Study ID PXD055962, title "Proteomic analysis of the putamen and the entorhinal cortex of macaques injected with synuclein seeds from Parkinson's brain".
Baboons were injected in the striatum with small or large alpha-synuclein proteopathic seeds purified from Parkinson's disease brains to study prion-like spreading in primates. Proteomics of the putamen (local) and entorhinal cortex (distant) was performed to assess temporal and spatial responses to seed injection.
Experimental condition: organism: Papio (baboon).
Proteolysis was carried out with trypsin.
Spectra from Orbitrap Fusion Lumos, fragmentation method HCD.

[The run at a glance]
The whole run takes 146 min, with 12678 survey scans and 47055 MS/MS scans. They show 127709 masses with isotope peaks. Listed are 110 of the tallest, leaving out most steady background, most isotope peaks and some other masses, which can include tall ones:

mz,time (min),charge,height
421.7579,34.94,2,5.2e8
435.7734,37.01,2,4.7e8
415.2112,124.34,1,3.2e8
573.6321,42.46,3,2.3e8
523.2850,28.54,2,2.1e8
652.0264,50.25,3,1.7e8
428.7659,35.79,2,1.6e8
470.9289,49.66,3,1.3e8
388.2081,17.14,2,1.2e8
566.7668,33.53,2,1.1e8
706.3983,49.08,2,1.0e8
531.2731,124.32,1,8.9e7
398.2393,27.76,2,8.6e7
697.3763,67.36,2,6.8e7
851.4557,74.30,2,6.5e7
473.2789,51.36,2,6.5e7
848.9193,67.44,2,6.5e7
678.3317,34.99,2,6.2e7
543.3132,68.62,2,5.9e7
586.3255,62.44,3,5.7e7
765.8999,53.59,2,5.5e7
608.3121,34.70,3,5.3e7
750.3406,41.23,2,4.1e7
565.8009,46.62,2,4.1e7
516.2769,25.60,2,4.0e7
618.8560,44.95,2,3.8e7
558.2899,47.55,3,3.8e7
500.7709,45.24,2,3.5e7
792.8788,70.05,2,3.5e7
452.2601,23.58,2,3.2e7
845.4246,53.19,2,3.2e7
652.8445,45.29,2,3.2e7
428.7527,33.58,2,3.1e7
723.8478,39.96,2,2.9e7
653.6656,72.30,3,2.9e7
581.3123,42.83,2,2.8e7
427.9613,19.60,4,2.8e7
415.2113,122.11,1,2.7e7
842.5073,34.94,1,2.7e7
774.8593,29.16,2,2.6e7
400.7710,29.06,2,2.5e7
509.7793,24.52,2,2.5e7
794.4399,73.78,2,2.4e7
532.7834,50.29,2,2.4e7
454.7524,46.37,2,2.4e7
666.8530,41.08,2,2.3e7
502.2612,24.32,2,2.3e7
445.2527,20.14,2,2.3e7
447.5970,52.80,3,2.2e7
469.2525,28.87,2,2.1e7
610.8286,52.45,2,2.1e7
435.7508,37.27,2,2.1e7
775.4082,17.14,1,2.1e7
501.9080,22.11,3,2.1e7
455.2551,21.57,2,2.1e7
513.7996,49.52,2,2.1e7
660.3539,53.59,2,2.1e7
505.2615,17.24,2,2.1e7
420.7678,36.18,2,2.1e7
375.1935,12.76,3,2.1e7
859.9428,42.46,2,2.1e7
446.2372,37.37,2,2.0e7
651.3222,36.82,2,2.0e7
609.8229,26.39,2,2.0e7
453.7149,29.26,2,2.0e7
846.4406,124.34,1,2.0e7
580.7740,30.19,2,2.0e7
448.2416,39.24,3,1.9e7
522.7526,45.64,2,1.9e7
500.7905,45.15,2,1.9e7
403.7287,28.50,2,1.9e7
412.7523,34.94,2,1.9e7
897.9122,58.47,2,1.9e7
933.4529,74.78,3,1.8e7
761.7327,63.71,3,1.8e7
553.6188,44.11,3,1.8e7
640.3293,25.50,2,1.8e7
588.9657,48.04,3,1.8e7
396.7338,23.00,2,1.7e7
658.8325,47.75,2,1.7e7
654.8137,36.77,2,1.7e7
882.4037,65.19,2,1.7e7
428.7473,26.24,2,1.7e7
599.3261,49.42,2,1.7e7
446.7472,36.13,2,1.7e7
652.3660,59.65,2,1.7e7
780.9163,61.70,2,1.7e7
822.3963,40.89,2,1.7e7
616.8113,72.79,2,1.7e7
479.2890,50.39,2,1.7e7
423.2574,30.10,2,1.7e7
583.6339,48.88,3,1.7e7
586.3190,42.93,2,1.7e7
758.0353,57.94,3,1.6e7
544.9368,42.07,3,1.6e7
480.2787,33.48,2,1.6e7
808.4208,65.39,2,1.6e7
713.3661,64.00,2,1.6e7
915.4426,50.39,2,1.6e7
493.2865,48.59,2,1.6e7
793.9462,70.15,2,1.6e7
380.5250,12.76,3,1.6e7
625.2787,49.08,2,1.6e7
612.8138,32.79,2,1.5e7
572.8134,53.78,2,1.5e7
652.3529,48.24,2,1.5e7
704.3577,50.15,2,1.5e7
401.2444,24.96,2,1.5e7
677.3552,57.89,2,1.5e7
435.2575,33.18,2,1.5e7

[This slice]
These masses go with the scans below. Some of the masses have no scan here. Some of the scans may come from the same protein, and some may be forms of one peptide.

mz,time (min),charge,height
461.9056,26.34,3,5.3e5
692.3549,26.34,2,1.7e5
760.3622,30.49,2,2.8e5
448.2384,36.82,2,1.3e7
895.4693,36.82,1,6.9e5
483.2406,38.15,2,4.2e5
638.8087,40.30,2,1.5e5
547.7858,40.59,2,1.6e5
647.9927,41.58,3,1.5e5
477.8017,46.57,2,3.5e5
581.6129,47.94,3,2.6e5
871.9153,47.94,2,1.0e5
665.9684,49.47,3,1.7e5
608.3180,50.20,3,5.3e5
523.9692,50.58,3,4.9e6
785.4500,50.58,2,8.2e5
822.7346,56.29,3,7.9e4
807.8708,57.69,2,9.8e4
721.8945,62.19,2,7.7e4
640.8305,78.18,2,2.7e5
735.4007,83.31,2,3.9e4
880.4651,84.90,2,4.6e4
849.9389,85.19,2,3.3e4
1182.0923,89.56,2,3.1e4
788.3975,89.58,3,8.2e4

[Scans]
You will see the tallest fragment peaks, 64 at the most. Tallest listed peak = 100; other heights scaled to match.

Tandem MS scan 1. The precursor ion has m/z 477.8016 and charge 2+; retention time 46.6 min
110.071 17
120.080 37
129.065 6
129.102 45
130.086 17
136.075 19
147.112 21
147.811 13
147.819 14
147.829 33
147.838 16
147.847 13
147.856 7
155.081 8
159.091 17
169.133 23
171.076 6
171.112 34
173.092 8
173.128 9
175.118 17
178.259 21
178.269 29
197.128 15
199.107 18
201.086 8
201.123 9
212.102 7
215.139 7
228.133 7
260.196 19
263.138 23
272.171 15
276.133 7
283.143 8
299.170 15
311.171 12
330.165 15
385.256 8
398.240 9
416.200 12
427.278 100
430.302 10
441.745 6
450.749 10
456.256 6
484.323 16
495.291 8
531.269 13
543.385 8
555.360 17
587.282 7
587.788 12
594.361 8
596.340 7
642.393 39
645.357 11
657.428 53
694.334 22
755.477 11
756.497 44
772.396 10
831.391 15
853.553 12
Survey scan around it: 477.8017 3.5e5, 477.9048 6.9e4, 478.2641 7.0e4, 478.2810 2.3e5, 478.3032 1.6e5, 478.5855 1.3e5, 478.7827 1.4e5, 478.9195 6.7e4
Plausible peptides:
1) TPVNLAVLK - 99%
Source protein: Glutamate receptor (GRIA2, A0A2I3LN27, Papio anubis)
Assignments:
110.071 17 ?
120.080 37 ?
129.065 6 ?
129.102 45 y1-H2O
130.086 17 y1-NH3
136.075 19 ?
147.112 21 y1
147.811 13 ?
147.819 14 ?
147.829 33 ?
147.838 16 ?
147.847 13 ?
147.856 7 ?
155.081 8 ?
159.091 17 ?
169.133 23 ?
171.076 6 ?
171.112 34 a2
173.092 8 ?
173.128 9 ?
175.118 17 ?
178.259 21 ?
178.269 29 ?
197.128 15 ?
199.107 18 b2
201.086 8 ?
201.123 9 ?
212.102 7 ?
215.139 7 ?
228.133 7 ?
260.196 19 y2
263.138 23 ?
272.171 15 ?
276.133 7 ?
283.143 8 ?
299.170 15 internal-NLA
311.171 12 internal-PVN
330.165 15 ?
385.256 8 ?
398.240 9 internal-VNLA
416.200 12 ?
427.278 100 y8²⁺
430.302 10 y4
441.745 6 ?
450.749 10 ?
456.256 6 ?
484.323 16 ?
495.291 8 internal-PVNLA
531.269 13 ?
543.385 8 y5
555.360 17 ?
587.282 7 ?
587.788 12 ?
594.361 8 internal-PVNLAV
596.340 7 b6
642.393 39 ?
645.357 11 ?
657.428 53 y6
694.334 22 ?
755.477 11 ?
756.497 44 y7
772.396 10 ?
831.391 15 ?
853.553 12 y8
Apparently also in the isolation window: EALSAVLPR [z=2] - 175.118: y1 | 201.086: b2 | 272.171: y2 | 385.256: y3 | 484.323: y4 | 555.360: y5 | 642.393: y6 | 755.477: y7

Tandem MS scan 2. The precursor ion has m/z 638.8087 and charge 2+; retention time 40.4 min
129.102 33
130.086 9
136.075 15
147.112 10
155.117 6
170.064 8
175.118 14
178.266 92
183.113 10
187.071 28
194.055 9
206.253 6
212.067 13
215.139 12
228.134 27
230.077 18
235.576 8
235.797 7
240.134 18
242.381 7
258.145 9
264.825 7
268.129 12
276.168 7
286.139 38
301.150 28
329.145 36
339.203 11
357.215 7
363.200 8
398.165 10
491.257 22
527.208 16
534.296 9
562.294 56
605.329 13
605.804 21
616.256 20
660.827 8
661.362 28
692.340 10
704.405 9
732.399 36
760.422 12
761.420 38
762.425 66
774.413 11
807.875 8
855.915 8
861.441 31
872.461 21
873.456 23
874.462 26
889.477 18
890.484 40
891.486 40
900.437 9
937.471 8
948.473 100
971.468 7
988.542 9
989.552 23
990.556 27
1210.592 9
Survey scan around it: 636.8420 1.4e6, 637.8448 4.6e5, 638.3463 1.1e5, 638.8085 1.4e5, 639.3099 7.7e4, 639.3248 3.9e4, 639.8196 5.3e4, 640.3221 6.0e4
Plausible peptides:
1) (+27.99)-SNVSEAVAQSTR - 85%
Source protein: Triosephosphate isomerase (A0A096NGJ9, Papio anubis)
Assignments:
129.102 33 ?
130.086 9 ?
136.075 15 ?
147.112 10 ?
155.117 6 ?
170.064 8 ?
175.118 14 y1
178.266 92 ?
183.113 10 ?
187.071 28 ?
194.055 9 ?
206.253 6 ?
212.067 13 b2-H2O
215.139 12 ?
228.134 27 ?
230.077 18 b2
235.576 8 ?
235.797 7 ?
240.134 18 ?
242.381 7 ?
258.145 9 ?
264.825 7 ?
268.129 12 ?
276.168 7 y2
286.139 38 ?
301.150 28 a3
329.145 36 b3
339.203 11 ?
357.215 7 ?
363.200 8 y3
398.165 10 b4-H2O
491.257 22 y4
527.208 16 b5-H2O
534.296 9 ?
562.294 56 y5
605.329 13 ?
605.804 21 ?
616.256 20 b6
660.827 8 ?
661.362 28 y6
692.340 10 ?
704.405 9 ?
732.399 36 y7
760.422 12 ?
761.420 38 ?
762.425 66 ?
774.413 11 ?
807.875 8 ?
855.915 8 ?
861.441 31 y8
872.461 21 ?
873.456 23 ?
874.462 26 ?
889.477 18 ?
890.484 40 ?
891.486 40 ?
900.437 9 ?
937.471 8 ?
948.473 100 y9
971.468 7 ?
988.542 9 ?
989.552 23 ?
990.556 27 ?
1210.592 9 ?

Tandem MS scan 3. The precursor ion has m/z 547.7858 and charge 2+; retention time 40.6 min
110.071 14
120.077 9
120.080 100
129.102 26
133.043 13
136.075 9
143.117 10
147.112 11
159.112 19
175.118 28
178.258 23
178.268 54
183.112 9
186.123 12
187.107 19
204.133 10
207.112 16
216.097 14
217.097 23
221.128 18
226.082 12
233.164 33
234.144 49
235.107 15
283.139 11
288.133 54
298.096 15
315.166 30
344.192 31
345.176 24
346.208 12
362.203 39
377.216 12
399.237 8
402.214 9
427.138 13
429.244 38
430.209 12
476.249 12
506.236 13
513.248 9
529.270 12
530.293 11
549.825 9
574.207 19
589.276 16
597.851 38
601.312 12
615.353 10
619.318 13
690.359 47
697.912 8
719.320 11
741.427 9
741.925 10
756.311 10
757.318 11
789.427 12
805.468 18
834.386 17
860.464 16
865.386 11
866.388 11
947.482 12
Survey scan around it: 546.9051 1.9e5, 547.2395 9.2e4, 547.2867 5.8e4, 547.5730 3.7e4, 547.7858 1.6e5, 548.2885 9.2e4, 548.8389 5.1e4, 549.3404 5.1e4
Plausible peptides:
1) FSAVALC(+57.02)K(+57.02)AA - 75%
Source protein: Ubiquitin carboxyl-terminal hydrolase (UCHL1, A0A096MWM7, Papio anubis), if the peptide is right
Assignments:
110.071 14 ?
120.077 9 ?
120.080 100 imm(F)
129.102 26 ?
133.043 13 imm(C(cam))
136.075 9 ?
143.117 10 ?
147.112 11 ?
159.112 19 ?
175.118 28 ?
178.258 23 ?
178.268 54 ?
183.112 9 ?
186.123 12 ?
187.107 19 ?
204.133 10 ?
207.112 16 a2
216.097 14 ?
217.097 23 b2-H2O
221.128 18 ?
226.082 12 ?
233.164 33 ?
234.144 49 ?
235.107 15 b2
283.139 11 ?
288.133 54 b3-H2O
298.096 15 ?
315.166 30 ?
344.192 31 ?
345.176 24 ?
346.208 12 y3
362.203 39 ?
377.216 12 ?
399.237 8 ?
402.214 9 ?
427.138 13 ?
429.244 38 ?
430.209 12 ?
476.249 12 b5
506.236 13 y4
513.248 9 ?
529.270 12 ?
530.293 11 ?
549.825 9 ?
574.207 19 ?
589.276 16 ?
597.851 38 ?
601.312 12 ?
615.353 10 ?
619.318 13 y5
690.359 47 y6
697.912 8 ?
719.320 11 ?
741.427 9 ?
741.925 10 ?
756.311 10 ?
757.318 11 ?
789.427 12 y7
805.468 18 ?
834.386 17 ?
860.464 16 y8
865.386 11 ?
866.388 11 ?
947.482 12 ?

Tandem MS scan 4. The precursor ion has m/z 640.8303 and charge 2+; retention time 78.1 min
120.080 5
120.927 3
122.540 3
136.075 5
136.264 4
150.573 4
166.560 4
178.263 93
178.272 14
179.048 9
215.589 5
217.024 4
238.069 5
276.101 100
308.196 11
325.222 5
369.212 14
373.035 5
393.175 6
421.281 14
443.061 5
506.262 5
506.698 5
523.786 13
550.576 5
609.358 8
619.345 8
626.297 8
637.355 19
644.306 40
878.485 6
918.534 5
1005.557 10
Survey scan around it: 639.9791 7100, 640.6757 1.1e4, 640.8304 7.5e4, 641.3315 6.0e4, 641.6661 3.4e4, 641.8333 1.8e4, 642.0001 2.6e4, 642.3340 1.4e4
Plausible peptides:
1) ESPPLLPLGTPC(+57.02) - 90%
Source protein: G protein-coupled receptor 37 like 1 (GPR37L1, A0A096MSR1, Papio anubis)
Assignments:
120.080 5 ?
120.927 3 ?
122.540 3 ?
136.075 5 ?
136.264 4 ?
150.573 4 ?
166.560 4 ?
178.263 93 ?
178.272 14 ?
179.048 9 y1
215.589 5 ?
217.024 4 ?
238.069 5 ?
276.101 100 y2
308.196 11 internal-PPL
325.222 5 ?
369.212 14 internal-PLGT
373.035 5 ?
393.175 6 b4-H2O
421.281 14 internal-PPLL
443.061 5 ?
506.262 5 b5-H2O
506.698 5 ?
523.786 13 ?
550.576 5 ?
609.358 8 a6
619.345 8 b6-H2O
626.297 8 y6-H2O
637.355 19 b6
644.306 40 y6
878.485 6 ?
918.534 5 ?
1005.557 10 b10

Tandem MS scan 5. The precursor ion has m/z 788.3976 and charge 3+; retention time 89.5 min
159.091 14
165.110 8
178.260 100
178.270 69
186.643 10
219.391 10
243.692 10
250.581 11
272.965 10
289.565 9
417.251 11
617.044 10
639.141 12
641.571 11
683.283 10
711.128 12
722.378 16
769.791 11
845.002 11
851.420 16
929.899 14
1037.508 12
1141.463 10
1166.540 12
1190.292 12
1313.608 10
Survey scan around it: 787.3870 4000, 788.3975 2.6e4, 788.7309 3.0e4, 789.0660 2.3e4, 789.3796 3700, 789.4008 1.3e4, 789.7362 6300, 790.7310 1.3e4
Plausible peptides:
1) QIVWNGPVGVFEWEAFAQGTK - 90%
Source protein: Phosphoglycerate kinase (A0A2I3MH89, Papio anubis)
Assignments:
159.091 14 imm(W)
165.110 8 ?
178.260 100 ?
178.270 69 ?
186.643 10 ?
219.391 10 ?
243.692 10 ?
250.581 11 ?
272.965 10 ?
289.565 9 ?
417.251 11 ?
617.044 10 ?
639.141 12 ?
641.571 11 ?
683.283 10 ?
711.128 12 ?
722.378 16 y7
769.791 11 ?
845.002 11 ?
851.420 16 y8
929.899 14 ?
1037.508 12 ?
1141.463 10 ?
1166.540 12 y10
1190.292 12 ?
1313.608 10 y11

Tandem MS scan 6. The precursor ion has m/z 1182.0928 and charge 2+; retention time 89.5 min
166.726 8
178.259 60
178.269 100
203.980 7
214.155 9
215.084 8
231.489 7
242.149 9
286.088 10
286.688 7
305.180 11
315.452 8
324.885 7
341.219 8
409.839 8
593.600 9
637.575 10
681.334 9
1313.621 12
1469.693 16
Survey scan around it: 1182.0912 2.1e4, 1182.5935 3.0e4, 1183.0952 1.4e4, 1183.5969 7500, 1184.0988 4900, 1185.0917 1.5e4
Plausible peptides:
1) QIVWNGPVGVFEWEAFAQGTK - 90%
Source protein: Phosphoglycerate kinase (A0A2I3MH89, Papio anubis)
Assignments:
166.726 8 ?
178.259 60 ?
178.269 100 ?
203.980 7 ?
214.155 9 a2
215.084 8 ?
231.489 7 ?
242.149 9 b2
286.088 10 ?
286.688 7 ?
305.180 11 y3
315.452 8 ?
324.885 7 ?
341.219 8 b3
409.839 8 ?
593.600 9 ?
637.575 10 ?
681.334 9 b6-NH3
1313.621 12 y11
1469.693 16 y13

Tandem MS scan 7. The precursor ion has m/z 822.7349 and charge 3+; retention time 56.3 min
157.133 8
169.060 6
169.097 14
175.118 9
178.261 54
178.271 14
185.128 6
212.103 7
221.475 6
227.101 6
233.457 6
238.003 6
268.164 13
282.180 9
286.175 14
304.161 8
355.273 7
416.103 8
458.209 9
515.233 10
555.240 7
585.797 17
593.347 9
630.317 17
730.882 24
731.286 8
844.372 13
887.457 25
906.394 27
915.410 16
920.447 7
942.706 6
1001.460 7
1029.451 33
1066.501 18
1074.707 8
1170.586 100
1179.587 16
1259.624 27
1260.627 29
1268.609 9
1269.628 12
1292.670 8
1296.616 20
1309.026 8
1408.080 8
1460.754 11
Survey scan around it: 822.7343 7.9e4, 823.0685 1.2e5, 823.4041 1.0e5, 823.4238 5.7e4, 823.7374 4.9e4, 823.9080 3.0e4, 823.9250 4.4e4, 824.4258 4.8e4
Plausible peptides:
1) RGNAGDC(+57.02)LANPAVPWGQGVEIER - 90%
Source protein: Glutamate receptor (GRIA2, A0A2I3LN27, Papio anubis)
Assignments:
157.133 8 ?
169.060 6 ?
169.097 14 ?
175.118 9 y1
178.261 54 ?
178.271 14 ?
185.128 6 ?
212.103 7 ?
221.475 6 ?
227.101 6 ?
233.457 6 ?
238.003 6 ?
268.164 13 internal-PAV
282.180 9 ?
286.175 14 ?
304.161 8 y2
355.273 7 ?
416.103 8 ?
458.209 9 b9²⁺
515.233 10 b10²⁺
555.240 7 b11-NH3²⁺
585.797 17 y10²⁺
593.347 9 ?
630.317 17 ?
730.882 24 ?
731.286 8 b7
844.372 13 b8
887.457 25 y8
906.394 27 ?
915.410 16 b9
920.447 7 ?
942.706 6 ?
1001.460 7 a10
1029.451 33 b10
1066.501 18 ?
1074.707 8 ?
1170.586 100 y10
1179.587 16 ?
1259.624 27 ?
1260.627 29 ?
1268.609 9 a13
1269.628 12 ?
1292.670 8 ?
1296.616 20 b13
1309.026 8 ?
1408.080 8 ?
1460.754 11 ?

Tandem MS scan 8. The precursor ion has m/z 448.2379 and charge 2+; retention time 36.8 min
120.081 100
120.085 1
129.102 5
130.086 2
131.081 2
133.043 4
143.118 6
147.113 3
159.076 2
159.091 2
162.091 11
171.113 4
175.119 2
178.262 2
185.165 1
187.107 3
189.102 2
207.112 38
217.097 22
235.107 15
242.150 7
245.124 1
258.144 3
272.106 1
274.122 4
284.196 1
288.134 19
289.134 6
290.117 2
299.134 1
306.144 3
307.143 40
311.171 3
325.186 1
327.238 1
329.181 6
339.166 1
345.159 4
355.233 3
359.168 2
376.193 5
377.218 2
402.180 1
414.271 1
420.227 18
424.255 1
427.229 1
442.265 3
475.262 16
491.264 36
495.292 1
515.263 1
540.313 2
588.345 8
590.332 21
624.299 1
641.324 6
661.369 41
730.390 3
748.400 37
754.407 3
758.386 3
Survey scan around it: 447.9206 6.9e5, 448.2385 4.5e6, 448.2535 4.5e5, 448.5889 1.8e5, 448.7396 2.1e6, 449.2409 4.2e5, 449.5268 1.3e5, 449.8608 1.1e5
Plausible peptides:
1) FSAVALC(+57.02)K - 99%
Source protein: Ubiquitin carboxyl-terminal hydrolase (UCHL1, A0A096MWM7, Papio anubis)
Assignments:
120.081 100 imm(F)
120.085 1 ?
129.102 5 y1-H2O
130.086 2 y1-NH3
131.081 2 internal-SA-CO
133.043 4 imm(C(cam))
143.118 6 internal-AV-CO
147.113 3 y1
159.076 2 internal-SA
159.091 2 ?
162.091 11 ?
171.113 4 internal-AV
175.119 2 ?
178.262 2 ?
185.165 1 ?
187.107 3 ?
189.102 2 ?
207.112 38 a2
217.097 22 b2-H2O
235.107 15 b2
242.150 7 internal-AVA
245.124 1 ?
258.144 3 internal-SAV
272.106 1 ?
274.122 4 internal-LC(+57.02)
284.196 1 internal-VAL
288.134 19 b3-H2O
289.134 6 y2-H2O
290.117 2 y2-NH3
299.134 1 ?
306.144 3 b3
307.143 40 y2
311.171 3 ?
325.186 1 ?
327.238 1 ?
329.181 6 internal-SAVA
339.166 1 ?
345.159 4 internal-ALC(+57.02)
355.233 3 internal-AVAL
359.168 2 ?
376.193 5 ?
377.218 2 ?
402.180 1 ?
414.271 1 ?
420.227 18 y3
424.255 1 ?
427.229 1 ?
442.265 3 ?
475.262 16 ?
491.264 36 y4
495.292 1 ?
515.263 1 ?
540.313 2 ?
588.345 8 ?
590.332 21 y5
624.299 1 ?
641.324 6 ?
661.369 41 y6
730.390 3 y7-H2O
748.400 37 y7
754.407 3 ?
758.386 3 ?
Apparently also in the isolation window: DVKPSNILVNSR [z=3] - 175.119: y1 | 376.193: y3 | 475.262: y4 | 588.345: y5 | 641.324: b6 | 754.407: b7

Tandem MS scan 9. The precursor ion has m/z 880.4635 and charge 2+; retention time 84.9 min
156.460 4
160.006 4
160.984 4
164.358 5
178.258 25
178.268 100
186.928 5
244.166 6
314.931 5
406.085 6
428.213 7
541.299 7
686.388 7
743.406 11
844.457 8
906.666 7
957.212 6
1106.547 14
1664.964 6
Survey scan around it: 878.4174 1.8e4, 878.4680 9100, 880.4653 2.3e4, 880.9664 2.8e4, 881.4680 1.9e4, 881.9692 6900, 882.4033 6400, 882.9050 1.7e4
Plausible peptides:
1) ALQDLLDFTGPPTFPK - 90%
Source protein: MAP7 domain containing 2 (MAP7D2, A0A2I3LDY3, Papio anubis)
Assignments:
156.460 4 ?
160.006 4 ?
160.984 4 ?
164.358 5 ?
178.258 25 ?
178.268 100 ?
186.928 5 ?
244.166 6 y2
314.931 5 ?
406.085 6 ?
428.213 7 b4
541.299 7 b5
686.388 7 y6
743.406 11 y7
844.457 8 y8
906.666 7 ?
957.212 6 ?
1106.547 14 y10
1664.964 6 ?

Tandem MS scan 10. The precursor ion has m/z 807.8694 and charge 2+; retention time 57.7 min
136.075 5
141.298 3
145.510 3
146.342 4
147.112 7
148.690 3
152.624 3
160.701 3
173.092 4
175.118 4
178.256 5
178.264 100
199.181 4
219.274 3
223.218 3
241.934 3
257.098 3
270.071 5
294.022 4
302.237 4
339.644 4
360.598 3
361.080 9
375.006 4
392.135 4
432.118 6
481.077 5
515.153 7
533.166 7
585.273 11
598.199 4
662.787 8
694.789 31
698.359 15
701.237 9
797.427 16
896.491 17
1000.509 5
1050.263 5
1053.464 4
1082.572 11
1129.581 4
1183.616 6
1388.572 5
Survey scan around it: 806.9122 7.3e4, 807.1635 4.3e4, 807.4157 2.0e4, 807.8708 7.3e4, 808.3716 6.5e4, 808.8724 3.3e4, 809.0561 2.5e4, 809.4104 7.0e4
Plausible peptides:
1) (+27.99)-DC(+57.02)GATWVVLGHSER - 85%
Source protein: Triosephosphate isomerase (A0A096NGJ9, Papio anubis)
Assignments:
136.075 5 ?
141.298 3 ?
145.510 3 ?
146.342 4 ?
147.112 7 ?
148.690 3 ?
152.624 3 ?
160.701 3 ?
173.092 4 ?
175.118 4 y1
178.256 5 ?
178.264 100 ?
199.181 4 ?
219.274 3 ?
223.218 3 ?
241.934 3 ?
257.098 3 ?
270.071 5 ?
294.022 4 ?
302.237 4 ?
339.644 4 ?
360.598 3 ?
361.080 9 b3
375.006 4 ?
392.135 4 ?
432.118 6 b4
481.077 5 ?
515.153 7 b5-H2O
533.166 7 b5
585.273 11 y5
598.199 4 ?
662.787 8 ?
694.789 31 ?
698.359 15 y6
701.237 9 b6-H2O
797.427 16 y7
896.491 17 y8
1000.509 5 ?
1050.263 5 ?
1053.464 4 ?
1082.572 11 y9
1129.581 4 ?
1183.616 6 y10
1388.572 5 ?

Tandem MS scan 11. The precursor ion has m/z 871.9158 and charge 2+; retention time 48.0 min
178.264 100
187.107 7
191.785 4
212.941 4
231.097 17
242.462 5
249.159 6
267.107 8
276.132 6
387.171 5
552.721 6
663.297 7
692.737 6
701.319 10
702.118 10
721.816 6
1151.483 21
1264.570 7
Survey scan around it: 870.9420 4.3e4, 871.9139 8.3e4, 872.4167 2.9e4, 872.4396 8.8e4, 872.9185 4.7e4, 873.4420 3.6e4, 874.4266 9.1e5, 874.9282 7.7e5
Plausible peptides:
1) IIDHIMEDLDTNADK - 90%
Source protein: Protein S100 (S100A9, A0A8I5MWC1, Papio anubis)
Assignments:
178.264 100 ?
187.107 7 ?
191.785 4 ?
212.941 4 ?
231.097 17 ?
242.462 5 ?
249.159 6 ?
267.107 8 ?
276.132 6 ?
387.171 5 ?
552.721 6 ?
663.297 7 y6
692.737 6 ?
701.319 10 y12²⁺
702.118 10 ?
721.816 6 ?
1151.483 21 y10
1264.570 7 y11

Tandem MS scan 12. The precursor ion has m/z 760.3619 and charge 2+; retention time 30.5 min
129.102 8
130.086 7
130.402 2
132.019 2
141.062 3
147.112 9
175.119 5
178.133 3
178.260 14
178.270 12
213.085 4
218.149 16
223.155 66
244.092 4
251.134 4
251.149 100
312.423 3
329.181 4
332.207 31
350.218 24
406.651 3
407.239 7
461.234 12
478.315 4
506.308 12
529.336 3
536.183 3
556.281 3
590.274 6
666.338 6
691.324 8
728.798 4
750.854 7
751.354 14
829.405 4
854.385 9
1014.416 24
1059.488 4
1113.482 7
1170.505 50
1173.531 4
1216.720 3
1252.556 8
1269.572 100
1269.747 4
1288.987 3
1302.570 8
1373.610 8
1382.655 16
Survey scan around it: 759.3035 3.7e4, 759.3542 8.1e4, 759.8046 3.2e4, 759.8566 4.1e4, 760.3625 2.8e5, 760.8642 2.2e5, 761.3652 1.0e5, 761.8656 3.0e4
Plausible peptides:
1) HLVGVC(+57.02)YTENEAK - 99%
Source protein: Cytochrome c1, heme protein, mitochondrial (CYC1, A0A8I5NVF4, Papio anubis)
Assignments:
129.102 8 y1-H2O
130.086 7 y1-NH3
130.402 2 ?
132.019 2 ?
141.062 3 ?
147.112 9 y1
175.119 5 ?
178.133 3 ?
178.260 14 ?
178.270 12 ?
213.085 4 ?
218.149 16 y2
223.155 66 a2
244.092 4 internal-EN
251.134 4 ?
251.149 100 b2
312.423 3 ?
329.181 4 y3-H2O
332.207 31 b3-H2O
350.218 24 b3
406.651 3 ?
407.239 7 b4
461.234 12 y4
478.315 4 a5
506.308 12 b5
529.336 3 ?
536.183 3 ?
556.281 3 ?
590.274 6 y5
666.338 6 b6
691.324 8 y6
728.798 4 ?
750.854 7 ?
751.354 14 precursor-H2O²⁺
829.405 4 b7
854.385 9 y7
1014.416 24 y8
1059.488 4 b9
1113.482 7 y9
1170.505 50 y10
1173.531 4 b10
1216.720 3 ?
1252.556 8 y11-NH3
1269.572 100 y11
1269.747 4 ?
1288.987 3 ?
1302.570 8 b11
1373.610 8 b12
1382.655 16 y12

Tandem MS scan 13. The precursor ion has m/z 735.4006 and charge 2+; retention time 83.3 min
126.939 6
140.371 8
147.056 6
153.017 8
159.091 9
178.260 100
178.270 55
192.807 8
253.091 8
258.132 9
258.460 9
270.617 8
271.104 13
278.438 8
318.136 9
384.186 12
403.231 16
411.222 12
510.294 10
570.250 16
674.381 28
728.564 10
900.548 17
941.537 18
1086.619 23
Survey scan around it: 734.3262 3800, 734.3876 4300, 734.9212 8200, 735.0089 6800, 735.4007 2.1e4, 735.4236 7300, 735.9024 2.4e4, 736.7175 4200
Plausible peptides:
1) (+27.99)-QNLGELIGTLNAAK - 40%
Source protein: Triosephosphate isomerase (A0A096NGJ9, Papio anubis), if the peptide is right
Assignments:
126.939 6 ?
140.371 8 ?
147.056 6 ?
153.017 8 ?
159.091 9 ?
178.260 100 ?
178.270 55 ?
192.807 8 ?
253.091 8 b2-H2O
258.132 9 ?
258.460 9 ?
270.617 8 ?
271.104 13 b2
278.438 8 ?
318.136 9 ?
384.186 12 b3
403.231 16 y4
411.222 12 ?
510.294 10 ?
570.250 16 b5
674.381 28 y7
728.564 10 ?
900.548 17 y9
941.537 18 ?
1086.619 23 y11

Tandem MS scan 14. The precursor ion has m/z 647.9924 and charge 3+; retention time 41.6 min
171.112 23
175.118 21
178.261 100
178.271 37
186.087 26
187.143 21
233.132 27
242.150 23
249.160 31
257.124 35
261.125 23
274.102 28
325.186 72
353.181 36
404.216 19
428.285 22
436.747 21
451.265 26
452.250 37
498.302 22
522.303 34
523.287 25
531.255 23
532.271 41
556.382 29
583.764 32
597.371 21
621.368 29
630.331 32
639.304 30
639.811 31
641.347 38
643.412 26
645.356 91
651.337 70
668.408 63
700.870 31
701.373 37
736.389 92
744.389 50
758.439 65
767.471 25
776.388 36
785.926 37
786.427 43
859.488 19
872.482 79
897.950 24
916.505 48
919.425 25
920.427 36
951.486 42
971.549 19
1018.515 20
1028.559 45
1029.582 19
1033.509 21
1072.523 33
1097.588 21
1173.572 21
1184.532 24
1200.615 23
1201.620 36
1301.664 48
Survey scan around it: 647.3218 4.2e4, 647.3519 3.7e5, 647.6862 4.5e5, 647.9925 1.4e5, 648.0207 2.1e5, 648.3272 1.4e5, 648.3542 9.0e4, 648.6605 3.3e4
Plausible peptides:
1) FPVNHGASSEGTLLQDAAK - 90%
Source protein: Ubiquitin carboxyl-terminal hydrolase (UCHL1, A0A096MWM7, Papio anubis)
Assignments:
171.112 23 ?
175.118 21 ?
178.261 100 ?
178.271 37 ?
186.087 26 ?
187.143 21 ?
233.132 27 ?
242.150 23 ?
249.160 31 ?
257.124 35 ?
261.125 23 ?
274.102 28 internal-SEG
325.186 72 ?
353.181 36 b7-H2O²⁺
404.216 19 y4
428.285 22 ?
436.747 21 ?
451.265 26 ?
452.250 37 ?
498.302 22 ?
522.303 34 ?
523.287 25 ?
531.255 23 ?
532.271 41 y5
556.382 29 ?
583.764 32 b12-H2O²⁺
597.371 21 ?
621.368 29 ?
630.331 32 ?
639.304 30 ?
639.811 31 ?
641.347 38 ?
643.412 26 ?
645.356 91 y6
651.337 70 ?
668.408 63 ?
700.870 31 ?
701.373 37 ?
736.389 92 ?
744.389 50 ?
758.439 65 y7
767.471 25 ?
776.388 36 ?
785.926 37 ?
786.427 43 ?
859.488 19 y8
872.482 79 ?
897.950 24 y18²⁺
916.505 48 y9
919.425 25 ?
920.427 36 ?
951.486 42 ?
971.549 19 ?
1018.515 20 ?
1028.559 45 ?
1029.582 19 ?
1033.509 21 ?
1072.523 33 ?
1097.588 21 ?
1173.572 21 ?
1184.532 24 b12
1200.615 23 ?
1201.620 36 ?
1301.664 48 ?

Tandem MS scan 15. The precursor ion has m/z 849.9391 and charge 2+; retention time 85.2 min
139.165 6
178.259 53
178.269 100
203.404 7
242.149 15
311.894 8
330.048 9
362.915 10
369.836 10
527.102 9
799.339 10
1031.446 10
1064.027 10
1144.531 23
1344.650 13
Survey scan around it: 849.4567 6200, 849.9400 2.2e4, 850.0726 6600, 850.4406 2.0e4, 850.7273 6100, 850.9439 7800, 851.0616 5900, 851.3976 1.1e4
Plausible peptides:
1) GALLSLIEYYQWDK - 90%
Source protein: Glutamate receptor (GRIA2, A0A2I3LN27, Papio anubis)
Assignments:
139.165 6 ?
178.259 53 ?
178.269 100 ?
203.404 7 ?
242.149 15 b3
311.894 8 ?
330.048 9 ?
362.915 10 ?
369.836 10 ?
527.102 9 ?
799.339 10 ?
1031.446 10 y7
1064.027 10 ?
1144.531 23 y8
1344.650 13 y10

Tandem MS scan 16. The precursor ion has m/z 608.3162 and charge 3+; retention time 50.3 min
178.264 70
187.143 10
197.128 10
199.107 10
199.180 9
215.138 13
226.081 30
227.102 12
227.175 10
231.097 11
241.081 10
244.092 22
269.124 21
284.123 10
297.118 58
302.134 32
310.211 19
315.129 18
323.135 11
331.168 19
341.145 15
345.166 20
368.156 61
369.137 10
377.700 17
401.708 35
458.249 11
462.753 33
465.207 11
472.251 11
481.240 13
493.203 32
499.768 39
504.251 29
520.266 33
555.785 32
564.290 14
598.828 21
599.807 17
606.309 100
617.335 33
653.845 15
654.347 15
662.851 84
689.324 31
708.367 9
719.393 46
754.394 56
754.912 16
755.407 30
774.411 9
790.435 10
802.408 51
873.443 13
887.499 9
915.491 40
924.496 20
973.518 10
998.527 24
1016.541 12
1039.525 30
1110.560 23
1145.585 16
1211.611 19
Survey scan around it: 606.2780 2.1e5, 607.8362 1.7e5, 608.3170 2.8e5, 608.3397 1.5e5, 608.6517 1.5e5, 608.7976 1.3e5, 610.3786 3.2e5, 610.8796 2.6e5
Plausible peptides:
1) ENAALLTAN(+0.98)GLHLSQNR - 99%
Source protein: Synaptopodin (SYNPO, A0A096N5T1, Papio anubis)
Assignments:
178.264 70 ?
187.143 10 internal-LT-CO
197.128 10 internal-LT-H2O
199.107 10 ?
199.180 9 internal-LL-CO
215.138 13 internal-LT
226.081 30 b2-H2O
227.102 12 ?
227.175 10 internal-LL
231.097 11 ?
241.081 10 ?
244.092 22 b2
269.124 21 ?
284.123 10 ?
297.118 58 b3-H2O
302.134 32 ?
310.211 19 ?
315.129 18 b3
323.135 11 ?
331.168 19 ?
341.145 15 ?
345.166 20 ?
368.156 61 b4-H2O
369.137 10 b4-NH3
377.700 17 y6²⁺
401.708 35 ?
458.249 11 ?
462.753 33 y8²⁺
465.207 11 ?
472.251 11 ?
481.240 13 b5-H2O
493.203 32 ?
499.768 39 ?
504.251 29 y4
520.266 33 y9²⁺
555.785 32 y10²⁺
564.290 14 ?
598.828 21 ?
599.807 17 ?
606.309 100 y11²⁺
617.335 33 y5
653.845 15 y12-H2O²⁺
654.347 15 y12-H2O²⁺ M+1
662.851 84 y12²⁺
689.324 31 ?
708.367 9 ?
719.393 46 y13²⁺
754.394 56 y6
754.912 16 y14²⁺
755.407 30 ?
774.411 9 ?
790.435 10 y15²⁺
802.408 51 ?
873.443 13 ?
887.499 9 ?
915.491 40 ?
924.496 20 y8
973.518 10 ?
998.527 24 ?
1016.541 12 ?
1039.525 30 y9
1110.560 23 y10
1145.585 16 ?
1211.611 19 y11

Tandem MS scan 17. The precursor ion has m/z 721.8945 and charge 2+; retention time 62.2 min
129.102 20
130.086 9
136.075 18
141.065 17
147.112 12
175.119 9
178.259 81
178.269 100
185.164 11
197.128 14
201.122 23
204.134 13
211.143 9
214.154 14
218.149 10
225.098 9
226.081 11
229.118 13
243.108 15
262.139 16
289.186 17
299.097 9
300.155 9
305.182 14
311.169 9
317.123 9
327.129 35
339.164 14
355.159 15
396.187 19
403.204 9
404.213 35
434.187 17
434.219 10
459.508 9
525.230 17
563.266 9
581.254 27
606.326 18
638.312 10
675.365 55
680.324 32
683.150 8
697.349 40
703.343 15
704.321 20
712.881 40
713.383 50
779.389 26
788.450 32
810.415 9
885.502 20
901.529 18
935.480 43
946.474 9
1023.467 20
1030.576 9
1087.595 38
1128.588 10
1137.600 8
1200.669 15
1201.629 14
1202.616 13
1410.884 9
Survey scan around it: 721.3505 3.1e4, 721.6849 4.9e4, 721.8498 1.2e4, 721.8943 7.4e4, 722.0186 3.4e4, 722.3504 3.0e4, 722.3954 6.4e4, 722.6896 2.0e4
Plausible peptides:
1) QNLGELIGTLN(+0.98)AAK - 99%
Source protein: Triosephosphate isomerase (A0A096NGJ9, Papio anubis)
Assignments:
129.102 20 y1-H2O
130.086 9 y1-NH3
136.075 18 ?
141.065 17 ?
147.112 12 y1
175.119 9 ?
178.259 81 ?
178.269 100 ?
185.164 11 ?
197.128 14 ?
201.122 23 y2-NH3
204.134 13 ?
211.143 9 ?
214.154 14 ?
218.149 10 y2
225.098 9 b2-H2O
226.081 11 b2-NH3
229.118 13 ?
243.108 15 b2
262.139 16 ?
289.186 17 y3
299.097 9 ?
300.155 9 internal-LGE
305.182 14 ?
311.169 9 ?
317.123 9 ?
327.129 35 ?
339.164 14 b3-NH3
355.159 15 ?
396.187 19 b4-NH3
403.204 9 ?
404.213 35 y4
434.187 17 ?
434.219 10 ?
459.508 9 ?
525.230 17 b5-NH3
563.266 9 ?
581.254 27 ?
606.326 18 ?
638.312 10 b6-NH3
675.365 55 y7
680.324 32 ?
683.150 8 ?
697.349 40 ?
703.343 15 ?
704.321 20 ?
712.881 40 ?
713.383 50 precursor-NH3²⁺
779.389 26 ?
788.450 32 y8
810.415 9 ?
885.502 20 ?
901.529 18 y9
935.480 43 ?
946.474 9 ?
1023.467 20 ?
1030.576 9 y10
1087.595 38 y11
1128.588 10 ?
1137.600 8 ?
1200.669 15 y12
1201.629 14 ?
1202.616 13 ?
1410.884 9 ?

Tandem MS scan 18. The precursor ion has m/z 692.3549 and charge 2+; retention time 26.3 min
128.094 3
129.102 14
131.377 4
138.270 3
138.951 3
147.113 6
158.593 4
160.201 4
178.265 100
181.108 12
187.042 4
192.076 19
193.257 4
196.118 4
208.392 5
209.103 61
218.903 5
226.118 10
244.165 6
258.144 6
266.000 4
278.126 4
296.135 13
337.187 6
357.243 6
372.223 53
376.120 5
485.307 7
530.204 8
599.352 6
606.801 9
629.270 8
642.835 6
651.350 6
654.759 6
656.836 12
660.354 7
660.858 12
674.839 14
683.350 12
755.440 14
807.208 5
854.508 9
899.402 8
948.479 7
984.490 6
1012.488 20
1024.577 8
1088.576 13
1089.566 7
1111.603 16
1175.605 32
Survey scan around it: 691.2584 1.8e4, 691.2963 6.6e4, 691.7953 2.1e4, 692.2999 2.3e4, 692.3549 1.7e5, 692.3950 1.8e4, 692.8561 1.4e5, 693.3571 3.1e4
Plausible peptides:
1) AHSSM(+15.99)VGVNLPQK - 99%
Source protein: Phosphoglycerate kinase (A0A2I3MH89, Papio anubis)
Assignments:
128.094 3 ?
129.102 14 y1-H2O
131.377 4 ?
138.270 3 ?
138.951 3 ?
147.113 6 y1
158.593 4 ?
160.201 4 ?
178.265 100 ?
181.108 12 a2
187.042 4 ?
192.076 19 ?
193.257 4 ?
196.118 4 ?
208.392 5 ?
209.103 61 b2
218.903 5 ?
226.118 10 internal-PQ
244.165 6 ?
258.144 6 y2-NH3
266.000 4 ?
278.126 4 b3-H2O
296.135 13 b3
337.187 6 ?
357.243 6 ?
372.223 53 y3
376.120 5 ?
485.307 7 y4
530.204 8 b5
599.352 6 y5
606.801 9 ?
629.270 8 b6
642.835 6 ?
651.350 6 ?
654.759 6 ?
656.836 12 y12²⁺
660.354 7 precursor-CH4SO²⁺
660.858 12 ?
674.839 14 ?
683.350 12 precursor-H2O²⁺
755.440 14 y7
807.208 5 ?
854.508 9 y8
899.402 8 b9
948.479 7 ?
984.490 6 a10
1012.488 20 b10
1024.577 8 y10-CH4SO
1088.576 13 y10
1089.566 7 ?
1111.603 16 y11-CH4SO
1175.605 32 y11

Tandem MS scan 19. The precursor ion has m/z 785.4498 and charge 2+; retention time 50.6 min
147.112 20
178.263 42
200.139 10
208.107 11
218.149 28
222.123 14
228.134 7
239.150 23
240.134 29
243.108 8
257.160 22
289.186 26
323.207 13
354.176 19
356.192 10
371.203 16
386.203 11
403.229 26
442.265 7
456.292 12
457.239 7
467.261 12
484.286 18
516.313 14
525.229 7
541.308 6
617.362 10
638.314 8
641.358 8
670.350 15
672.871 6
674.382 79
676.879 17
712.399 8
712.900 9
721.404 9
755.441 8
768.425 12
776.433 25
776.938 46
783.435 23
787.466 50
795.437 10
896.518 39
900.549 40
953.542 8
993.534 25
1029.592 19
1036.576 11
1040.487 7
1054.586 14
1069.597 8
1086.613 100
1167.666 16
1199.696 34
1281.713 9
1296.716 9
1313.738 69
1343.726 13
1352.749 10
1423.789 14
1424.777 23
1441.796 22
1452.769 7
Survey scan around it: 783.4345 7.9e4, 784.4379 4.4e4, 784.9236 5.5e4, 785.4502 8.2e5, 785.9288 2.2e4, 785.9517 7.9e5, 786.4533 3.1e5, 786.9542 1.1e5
Against scan 17, the neutral mass is about 127.11 Da heavier. Recurring here: that scan's y1, y2 and y3.
Plausible peptides:
1) KQNLGELIGTLNAAK - 99%
Source protein: Triosephosphate isomerase (A0A096NGJ9, Papio anubis)
Assignments:
147.112 20 y1
178.263 42 ?
200.139 10 y2-H2O
208.107 11 ?
218.149 28 y2
222.123 14 ?
228.134 7 internal-NL
239.150 23 b2-H2O
240.134 29 b2-NH3
243.108 8 internal-QN
257.160 22 b2
289.186 26 y3
323.207 13 ?
354.176 19 b3-NH3
356.192 10 internal-QNL
371.203 16 b3
386.203 11 y4-NH3
403.229 26 y4
442.265 7 y9-NH3²⁺
456.292 12 a4
457.239 7 ?
467.261 12 b4-NH3
484.286 18 b4
516.313 14 y5
525.229 7 ?
541.308 6 b5
617.362 10 y6
638.314 8 ?
641.358 8 b12²⁺
670.350 15 b6
672.871 6 ?
674.382 79 y7
676.879 17 b13²⁺
712.399 8 b14²⁺
712.900 9 b14²⁺ M+1
721.404 9 y14²⁺
755.441 8 a7
768.425 12 ?
776.433 25 ?
776.938 46 precursor-NH3²⁺
783.435 23 b7
787.466 50 y8
795.437 10 ?
896.518 39 b8
900.549 40 y9
953.542 8 b9
993.534 25 ?
1029.592 19 y10
1036.576 11 b10-H2O
1040.487 7 ?
1054.586 14 b10
1069.597 8 ?
1086.613 100 y11
1167.666 16 b11
1199.696 34 y12
1281.713 9 b12
1296.716 9 y13-NH3
1313.738 69 y13
1343.726 13 ?
1352.749 10 b13
1423.789 14 b14
1424.777 23 y14-NH3
1441.796 22 y14
1452.769 7 ?

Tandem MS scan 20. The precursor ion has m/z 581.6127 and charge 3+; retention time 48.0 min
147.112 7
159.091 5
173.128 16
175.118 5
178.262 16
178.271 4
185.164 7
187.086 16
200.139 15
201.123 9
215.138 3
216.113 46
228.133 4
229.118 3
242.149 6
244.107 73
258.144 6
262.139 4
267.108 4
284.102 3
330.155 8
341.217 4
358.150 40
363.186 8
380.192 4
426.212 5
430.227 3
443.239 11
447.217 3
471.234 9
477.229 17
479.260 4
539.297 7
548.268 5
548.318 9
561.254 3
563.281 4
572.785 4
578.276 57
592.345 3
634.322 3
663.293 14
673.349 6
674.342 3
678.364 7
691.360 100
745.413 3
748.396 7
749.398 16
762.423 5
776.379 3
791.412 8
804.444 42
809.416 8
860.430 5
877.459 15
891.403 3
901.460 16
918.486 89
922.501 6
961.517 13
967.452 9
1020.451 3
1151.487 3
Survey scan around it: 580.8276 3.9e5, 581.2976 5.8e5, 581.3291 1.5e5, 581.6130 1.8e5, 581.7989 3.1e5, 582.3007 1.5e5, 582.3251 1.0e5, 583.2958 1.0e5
Plausible peptides:
1) IIDHIMEDLDTNADK - 90%
Source protein: Protein S100 (S100A9, A0A8I5MWC1, Papio anubis)
Assignments:
147.112 7 y1
159.091 5 ?
173.128 16 ?
175.118 5 ?
178.262 16 ?
178.271 4 ?
185.164 7 ?
187.086 16 ?
200.139 15 ?
201.123 9 ?
215.138 3 ?
216.113 46 ?
228.133 4 ?
229.118 3 ?
242.149 6 ?
244.107 73 ?
258.144 6 ?
262.139 4 y2
267.108 4 ?
284.102 3 ?
330.155 8 ?
341.217 4 ?
358.150 40 ?
363.186 8 ?
380.192 4 ?
426.212 5 ?
430.227 3 ?
443.239 11 ?
447.217 3 y4
471.234 9 ?
477.229 17 ?
479.260 4 b4
539.297 7 ?
548.268 5 y5
548.318 9 ?
561.254 3 ?
563.281 4 ?
572.785 4 ?
578.276 57 ?
592.345 3 b5
634.322 3 ?
663.293 14 y6
673.349 6 ?
674.342 3 ?
678.364 7 ?
691.360 100 ?
745.413 3 ?
748.396 7 ?
749.398 16 ?
762.423 5 ?
776.379 3 y7
791.412 8 ?
804.444 42 ?
809.416 8 ?
860.430 5 ?
877.459 15 ?
891.403 3 y8
901.460 16 ?
918.486 89 ?
922.501 6 ?
961.517 13 ?
967.452 9 b8
1020.451 3 y9
1151.487 3 y10
Apparently also in the isolation window: GWNILTNSEK [z=2] - 244.107: b2 | 358.150: b3 | 363.186: y3 | 471.234: b4 | 477.229: y4 | 578.276: y5 | 691.360: y6 | 804.444: y7 | 918.486: y8

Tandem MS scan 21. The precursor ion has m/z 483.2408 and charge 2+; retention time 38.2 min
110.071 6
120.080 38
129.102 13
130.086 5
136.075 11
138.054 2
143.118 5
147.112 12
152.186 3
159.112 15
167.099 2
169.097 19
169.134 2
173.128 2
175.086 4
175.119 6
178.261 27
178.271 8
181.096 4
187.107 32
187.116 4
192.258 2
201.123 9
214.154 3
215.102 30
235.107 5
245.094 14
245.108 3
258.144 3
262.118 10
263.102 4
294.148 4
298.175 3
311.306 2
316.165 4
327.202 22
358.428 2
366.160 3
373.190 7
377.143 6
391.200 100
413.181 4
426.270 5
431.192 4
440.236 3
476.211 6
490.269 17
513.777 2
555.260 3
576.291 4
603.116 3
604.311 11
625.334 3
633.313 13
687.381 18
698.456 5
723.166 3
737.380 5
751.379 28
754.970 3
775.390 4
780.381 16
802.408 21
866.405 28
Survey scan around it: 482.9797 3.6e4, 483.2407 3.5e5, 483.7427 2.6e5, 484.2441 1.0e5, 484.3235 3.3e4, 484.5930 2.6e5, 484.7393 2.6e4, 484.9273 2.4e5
Plausible peptides:
1) VDFNVPM(+15.99)K - 99%
Source protein: Phosphoglycerate kinase (A0A2I3MH89, Papio anubis)
Assignments:
110.071 6 ?
120.080 38 imm(F)
129.102 13 y1-H2O
130.086 5 y1-NH3
136.075 11 ?
138.054 2 ?
143.118 5 ?
147.112 12 y1
152.186 3 ?
159.112 15 ?
167.099 2 ?
169.097 19 ?
169.134 2 ?
173.128 2 ?
175.086 4 ?
175.119 6 ?
178.261 27 ?
178.271 8 ?
181.096 4 ?
187.107 32 a2
187.116 4 ?
192.258 2 ?
201.123 9 ?
214.154 3 ?
215.102 30 b2
235.107 5 internal-DF-CO
245.094 14 internal-PM(+15.99)
245.108 3 ?
258.144 3 ?
262.118 10 internal-FN
263.102 4 internal-DF
294.148 4 y2
298.175 3 ?
311.306 2 ?
316.165 4 ?
327.202 22 y3-CH4SO
358.428 2 ?
366.160 3 ?
373.190 7 y3-H2O
377.143 6 internal-DFN
391.200 100 y3
413.181 4 ?
426.270 5 y4-CH4SO
431.192 4 ?
440.236 3 ?
476.211 6 b4
490.269 17 y4
513.777 2 ?
555.260 3 ?
576.291 4 ?
603.116 3 ?
604.311 11 y5
625.334 3 ?
633.313 13 ?
687.381 18 y6-CH4SO
698.456 5 ?
723.166 3 ?
737.380 5 ?
751.379 28 y6
754.970 3 ?
775.390 4 ?
780.381 16 ?
802.408 21 y7-CH4SO
866.405 28 y7

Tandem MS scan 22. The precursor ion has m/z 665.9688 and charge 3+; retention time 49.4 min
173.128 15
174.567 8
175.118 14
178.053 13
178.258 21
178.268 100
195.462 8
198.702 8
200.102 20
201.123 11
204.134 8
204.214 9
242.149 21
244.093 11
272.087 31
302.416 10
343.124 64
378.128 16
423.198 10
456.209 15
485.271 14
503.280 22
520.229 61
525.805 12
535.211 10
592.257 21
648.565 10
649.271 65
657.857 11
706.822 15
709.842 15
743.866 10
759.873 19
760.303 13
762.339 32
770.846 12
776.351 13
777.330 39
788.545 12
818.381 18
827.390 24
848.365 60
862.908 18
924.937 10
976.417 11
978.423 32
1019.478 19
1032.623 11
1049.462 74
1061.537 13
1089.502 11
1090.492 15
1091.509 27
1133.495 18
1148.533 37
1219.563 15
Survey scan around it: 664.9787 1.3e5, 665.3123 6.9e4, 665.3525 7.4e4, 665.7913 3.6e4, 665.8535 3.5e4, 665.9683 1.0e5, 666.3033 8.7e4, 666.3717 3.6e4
Plausible peptides:
1) (+27.99)-NEAIQAAHDAVAQEGQC(+57.02)R - 85%
Source protein: Ubiquitin carboxyl-terminal hydrolase (UCHL1, A0A096MWM7, Papio anubis)
Assignments:
173.128 15 ?
174.567 8 ?
175.118 14 y1
178.053 13 ?
178.258 21 ?
178.268 100 ?
195.462 8 ?
198.702 8 ?
200.102 20 internal-QA
201.123 11 ?
204.134 8 ?
204.214 9 ?
242.149 21 internal-IQ
244.093 11 a2
272.087 31 b2
302.416 10 ?
343.124 64 b3
378.128 16 ?
423.198 10 b8-H2O²⁺
456.209 15 b4
485.271 14 ?
503.280 22 ?
520.229 61 y4
525.805 12 ?
535.211 10 ?
592.257 21 ?
648.565 10 ?
649.271 65 y5
657.857 11 ?
706.822 15 y13²⁺
709.842 15 ?
743.866 10 ?
759.873 19 ?
760.303 13 y6-NH3
762.339 32 y14-NH3²⁺
770.846 12 y14²⁺
776.351 13 ?
777.330 39 y6
788.545 12 ?
818.381 18 y15-H2O²⁺
827.390 24 y15²⁺
848.365 60 y7
862.908 18 y16²⁺
924.937 10 ?
976.417 11 ?
978.423 32 b9
1019.478 19 ?
1032.623 11 ?
1049.462 74 b10
1061.537 13 ?
1089.502 11 ?
1090.492 15 ?
1091.509 27 ?
1133.495 18 y10
1148.533 37 b11
1219.563 15 b12

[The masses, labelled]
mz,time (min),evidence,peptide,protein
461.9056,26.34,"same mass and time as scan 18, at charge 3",AHSSM(+15.99)VGVNLPQK,Phosphoglycerate kinase (A0A2I3MH89)
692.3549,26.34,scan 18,AHSSM(+15.99)VGVNLPQK,Phosphoglycerate kinase (A0A2I3MH89)
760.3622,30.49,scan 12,HLVGVC(+57.02)YTENEAK,CYC1
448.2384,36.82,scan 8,FSAVALC(+57.02)K,UCHL1
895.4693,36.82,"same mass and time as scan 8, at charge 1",FSAVALC(+57.02)K,UCHL1
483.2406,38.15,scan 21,VDFNVPM(+15.99)K,Phosphoglycerate kinase (A0A2I3MH89)
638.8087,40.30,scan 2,(+27.99)-SNVSEAVAQSTR,Triosephosphate isomerase (A0A096NGJ9)
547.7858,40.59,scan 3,FSAVALC(+57.02)K(+57.02)AA (uncertain),"UCHL1, if the peptide is right"
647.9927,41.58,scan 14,FPVNHGASSEGTLLQDAAK,UCHL1
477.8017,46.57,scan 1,TPVNLAVLK,GRIA2
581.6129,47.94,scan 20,IIDHIMEDLDTNADK,S100A9
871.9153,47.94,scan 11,IIDHIMEDLDTNADK,S100A9
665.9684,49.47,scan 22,(+27.99)-NEAIQAAHDAVAQEGQC(+57.02)R,UCHL1
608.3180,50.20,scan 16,ENAALLTAN(+0.98)GLHLSQNR,SYNPO
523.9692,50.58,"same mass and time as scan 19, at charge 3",KQNLGELIGTLNAAK,Triosephosphate isomerase (A0A096NGJ9)
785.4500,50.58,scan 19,KQNLGELIGTLNAAK,Triosephosphate isomerase (A0A096NGJ9)
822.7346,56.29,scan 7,RGNAGDC(+57.02)LANPAVPWGQGVEIER,GRIA2
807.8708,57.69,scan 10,(+27.99)-DC(+57.02)GATWVVLGHSER,Triosephosphate isomerase (A0A096NGJ9)
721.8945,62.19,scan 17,QNLGELIGTLN(+0.98)AAK,Triosephosphate isomerase (A0A096NGJ9)
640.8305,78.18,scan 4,ESPPLLPLGTPC(+57.02),GPR37L1
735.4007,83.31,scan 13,(+27.99)-QNLGELIGTLNAAK (only a guess),"Triosephosphate isomerase (A0A096NGJ9), if the peptide is right"
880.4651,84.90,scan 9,ALQDLLDFTGPPTFPK,MAP7D2
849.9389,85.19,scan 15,GALLSLIEYYQWDK,GRIA2
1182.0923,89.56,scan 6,QIVWNGPVGVFEWEAFAQGTK,Phosphoglycerate kinase (A0A2I3MH89)
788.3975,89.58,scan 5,QIVWNGPVGVFEWEAFAQGTK,Phosphoglycerate kinase (A0A2I3MH89)

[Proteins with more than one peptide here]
- Scans 1, 7 and 15: 3 peptides of Glutamate receptor (GRIA2, A0A2I3LN27, Papio anubis). These scans cover residues 134-147, 324-346 and 765-773 of its 883 residues.
- Scans 2, 10, 17 and 19: 4 peptides of Triosephosphate isomerase (A0A096NGJ9, Papio anubis). These scans cover residues 56-70, 123-136 and 232-243 of its 286 residues. Scan 13 may belong here too.
- Scans 5, 6, 18 and 21: 3 peptides of Phosphoglycerate kinase (A0A2I3MH89, Papio anubis). These scans cover residues 23-30, 172-184 and 333-353 of its 417 residues.
- Scans 8, 14 and 22: 3 peptides of Ubiquitin carboxyl-terminal hydrolase (UCHL1, A0A096MWM7, Papio anubis). These scans cover residues 256-273, 301-319 and 334-341 of its 343 residues. Scan 3 may belong here too.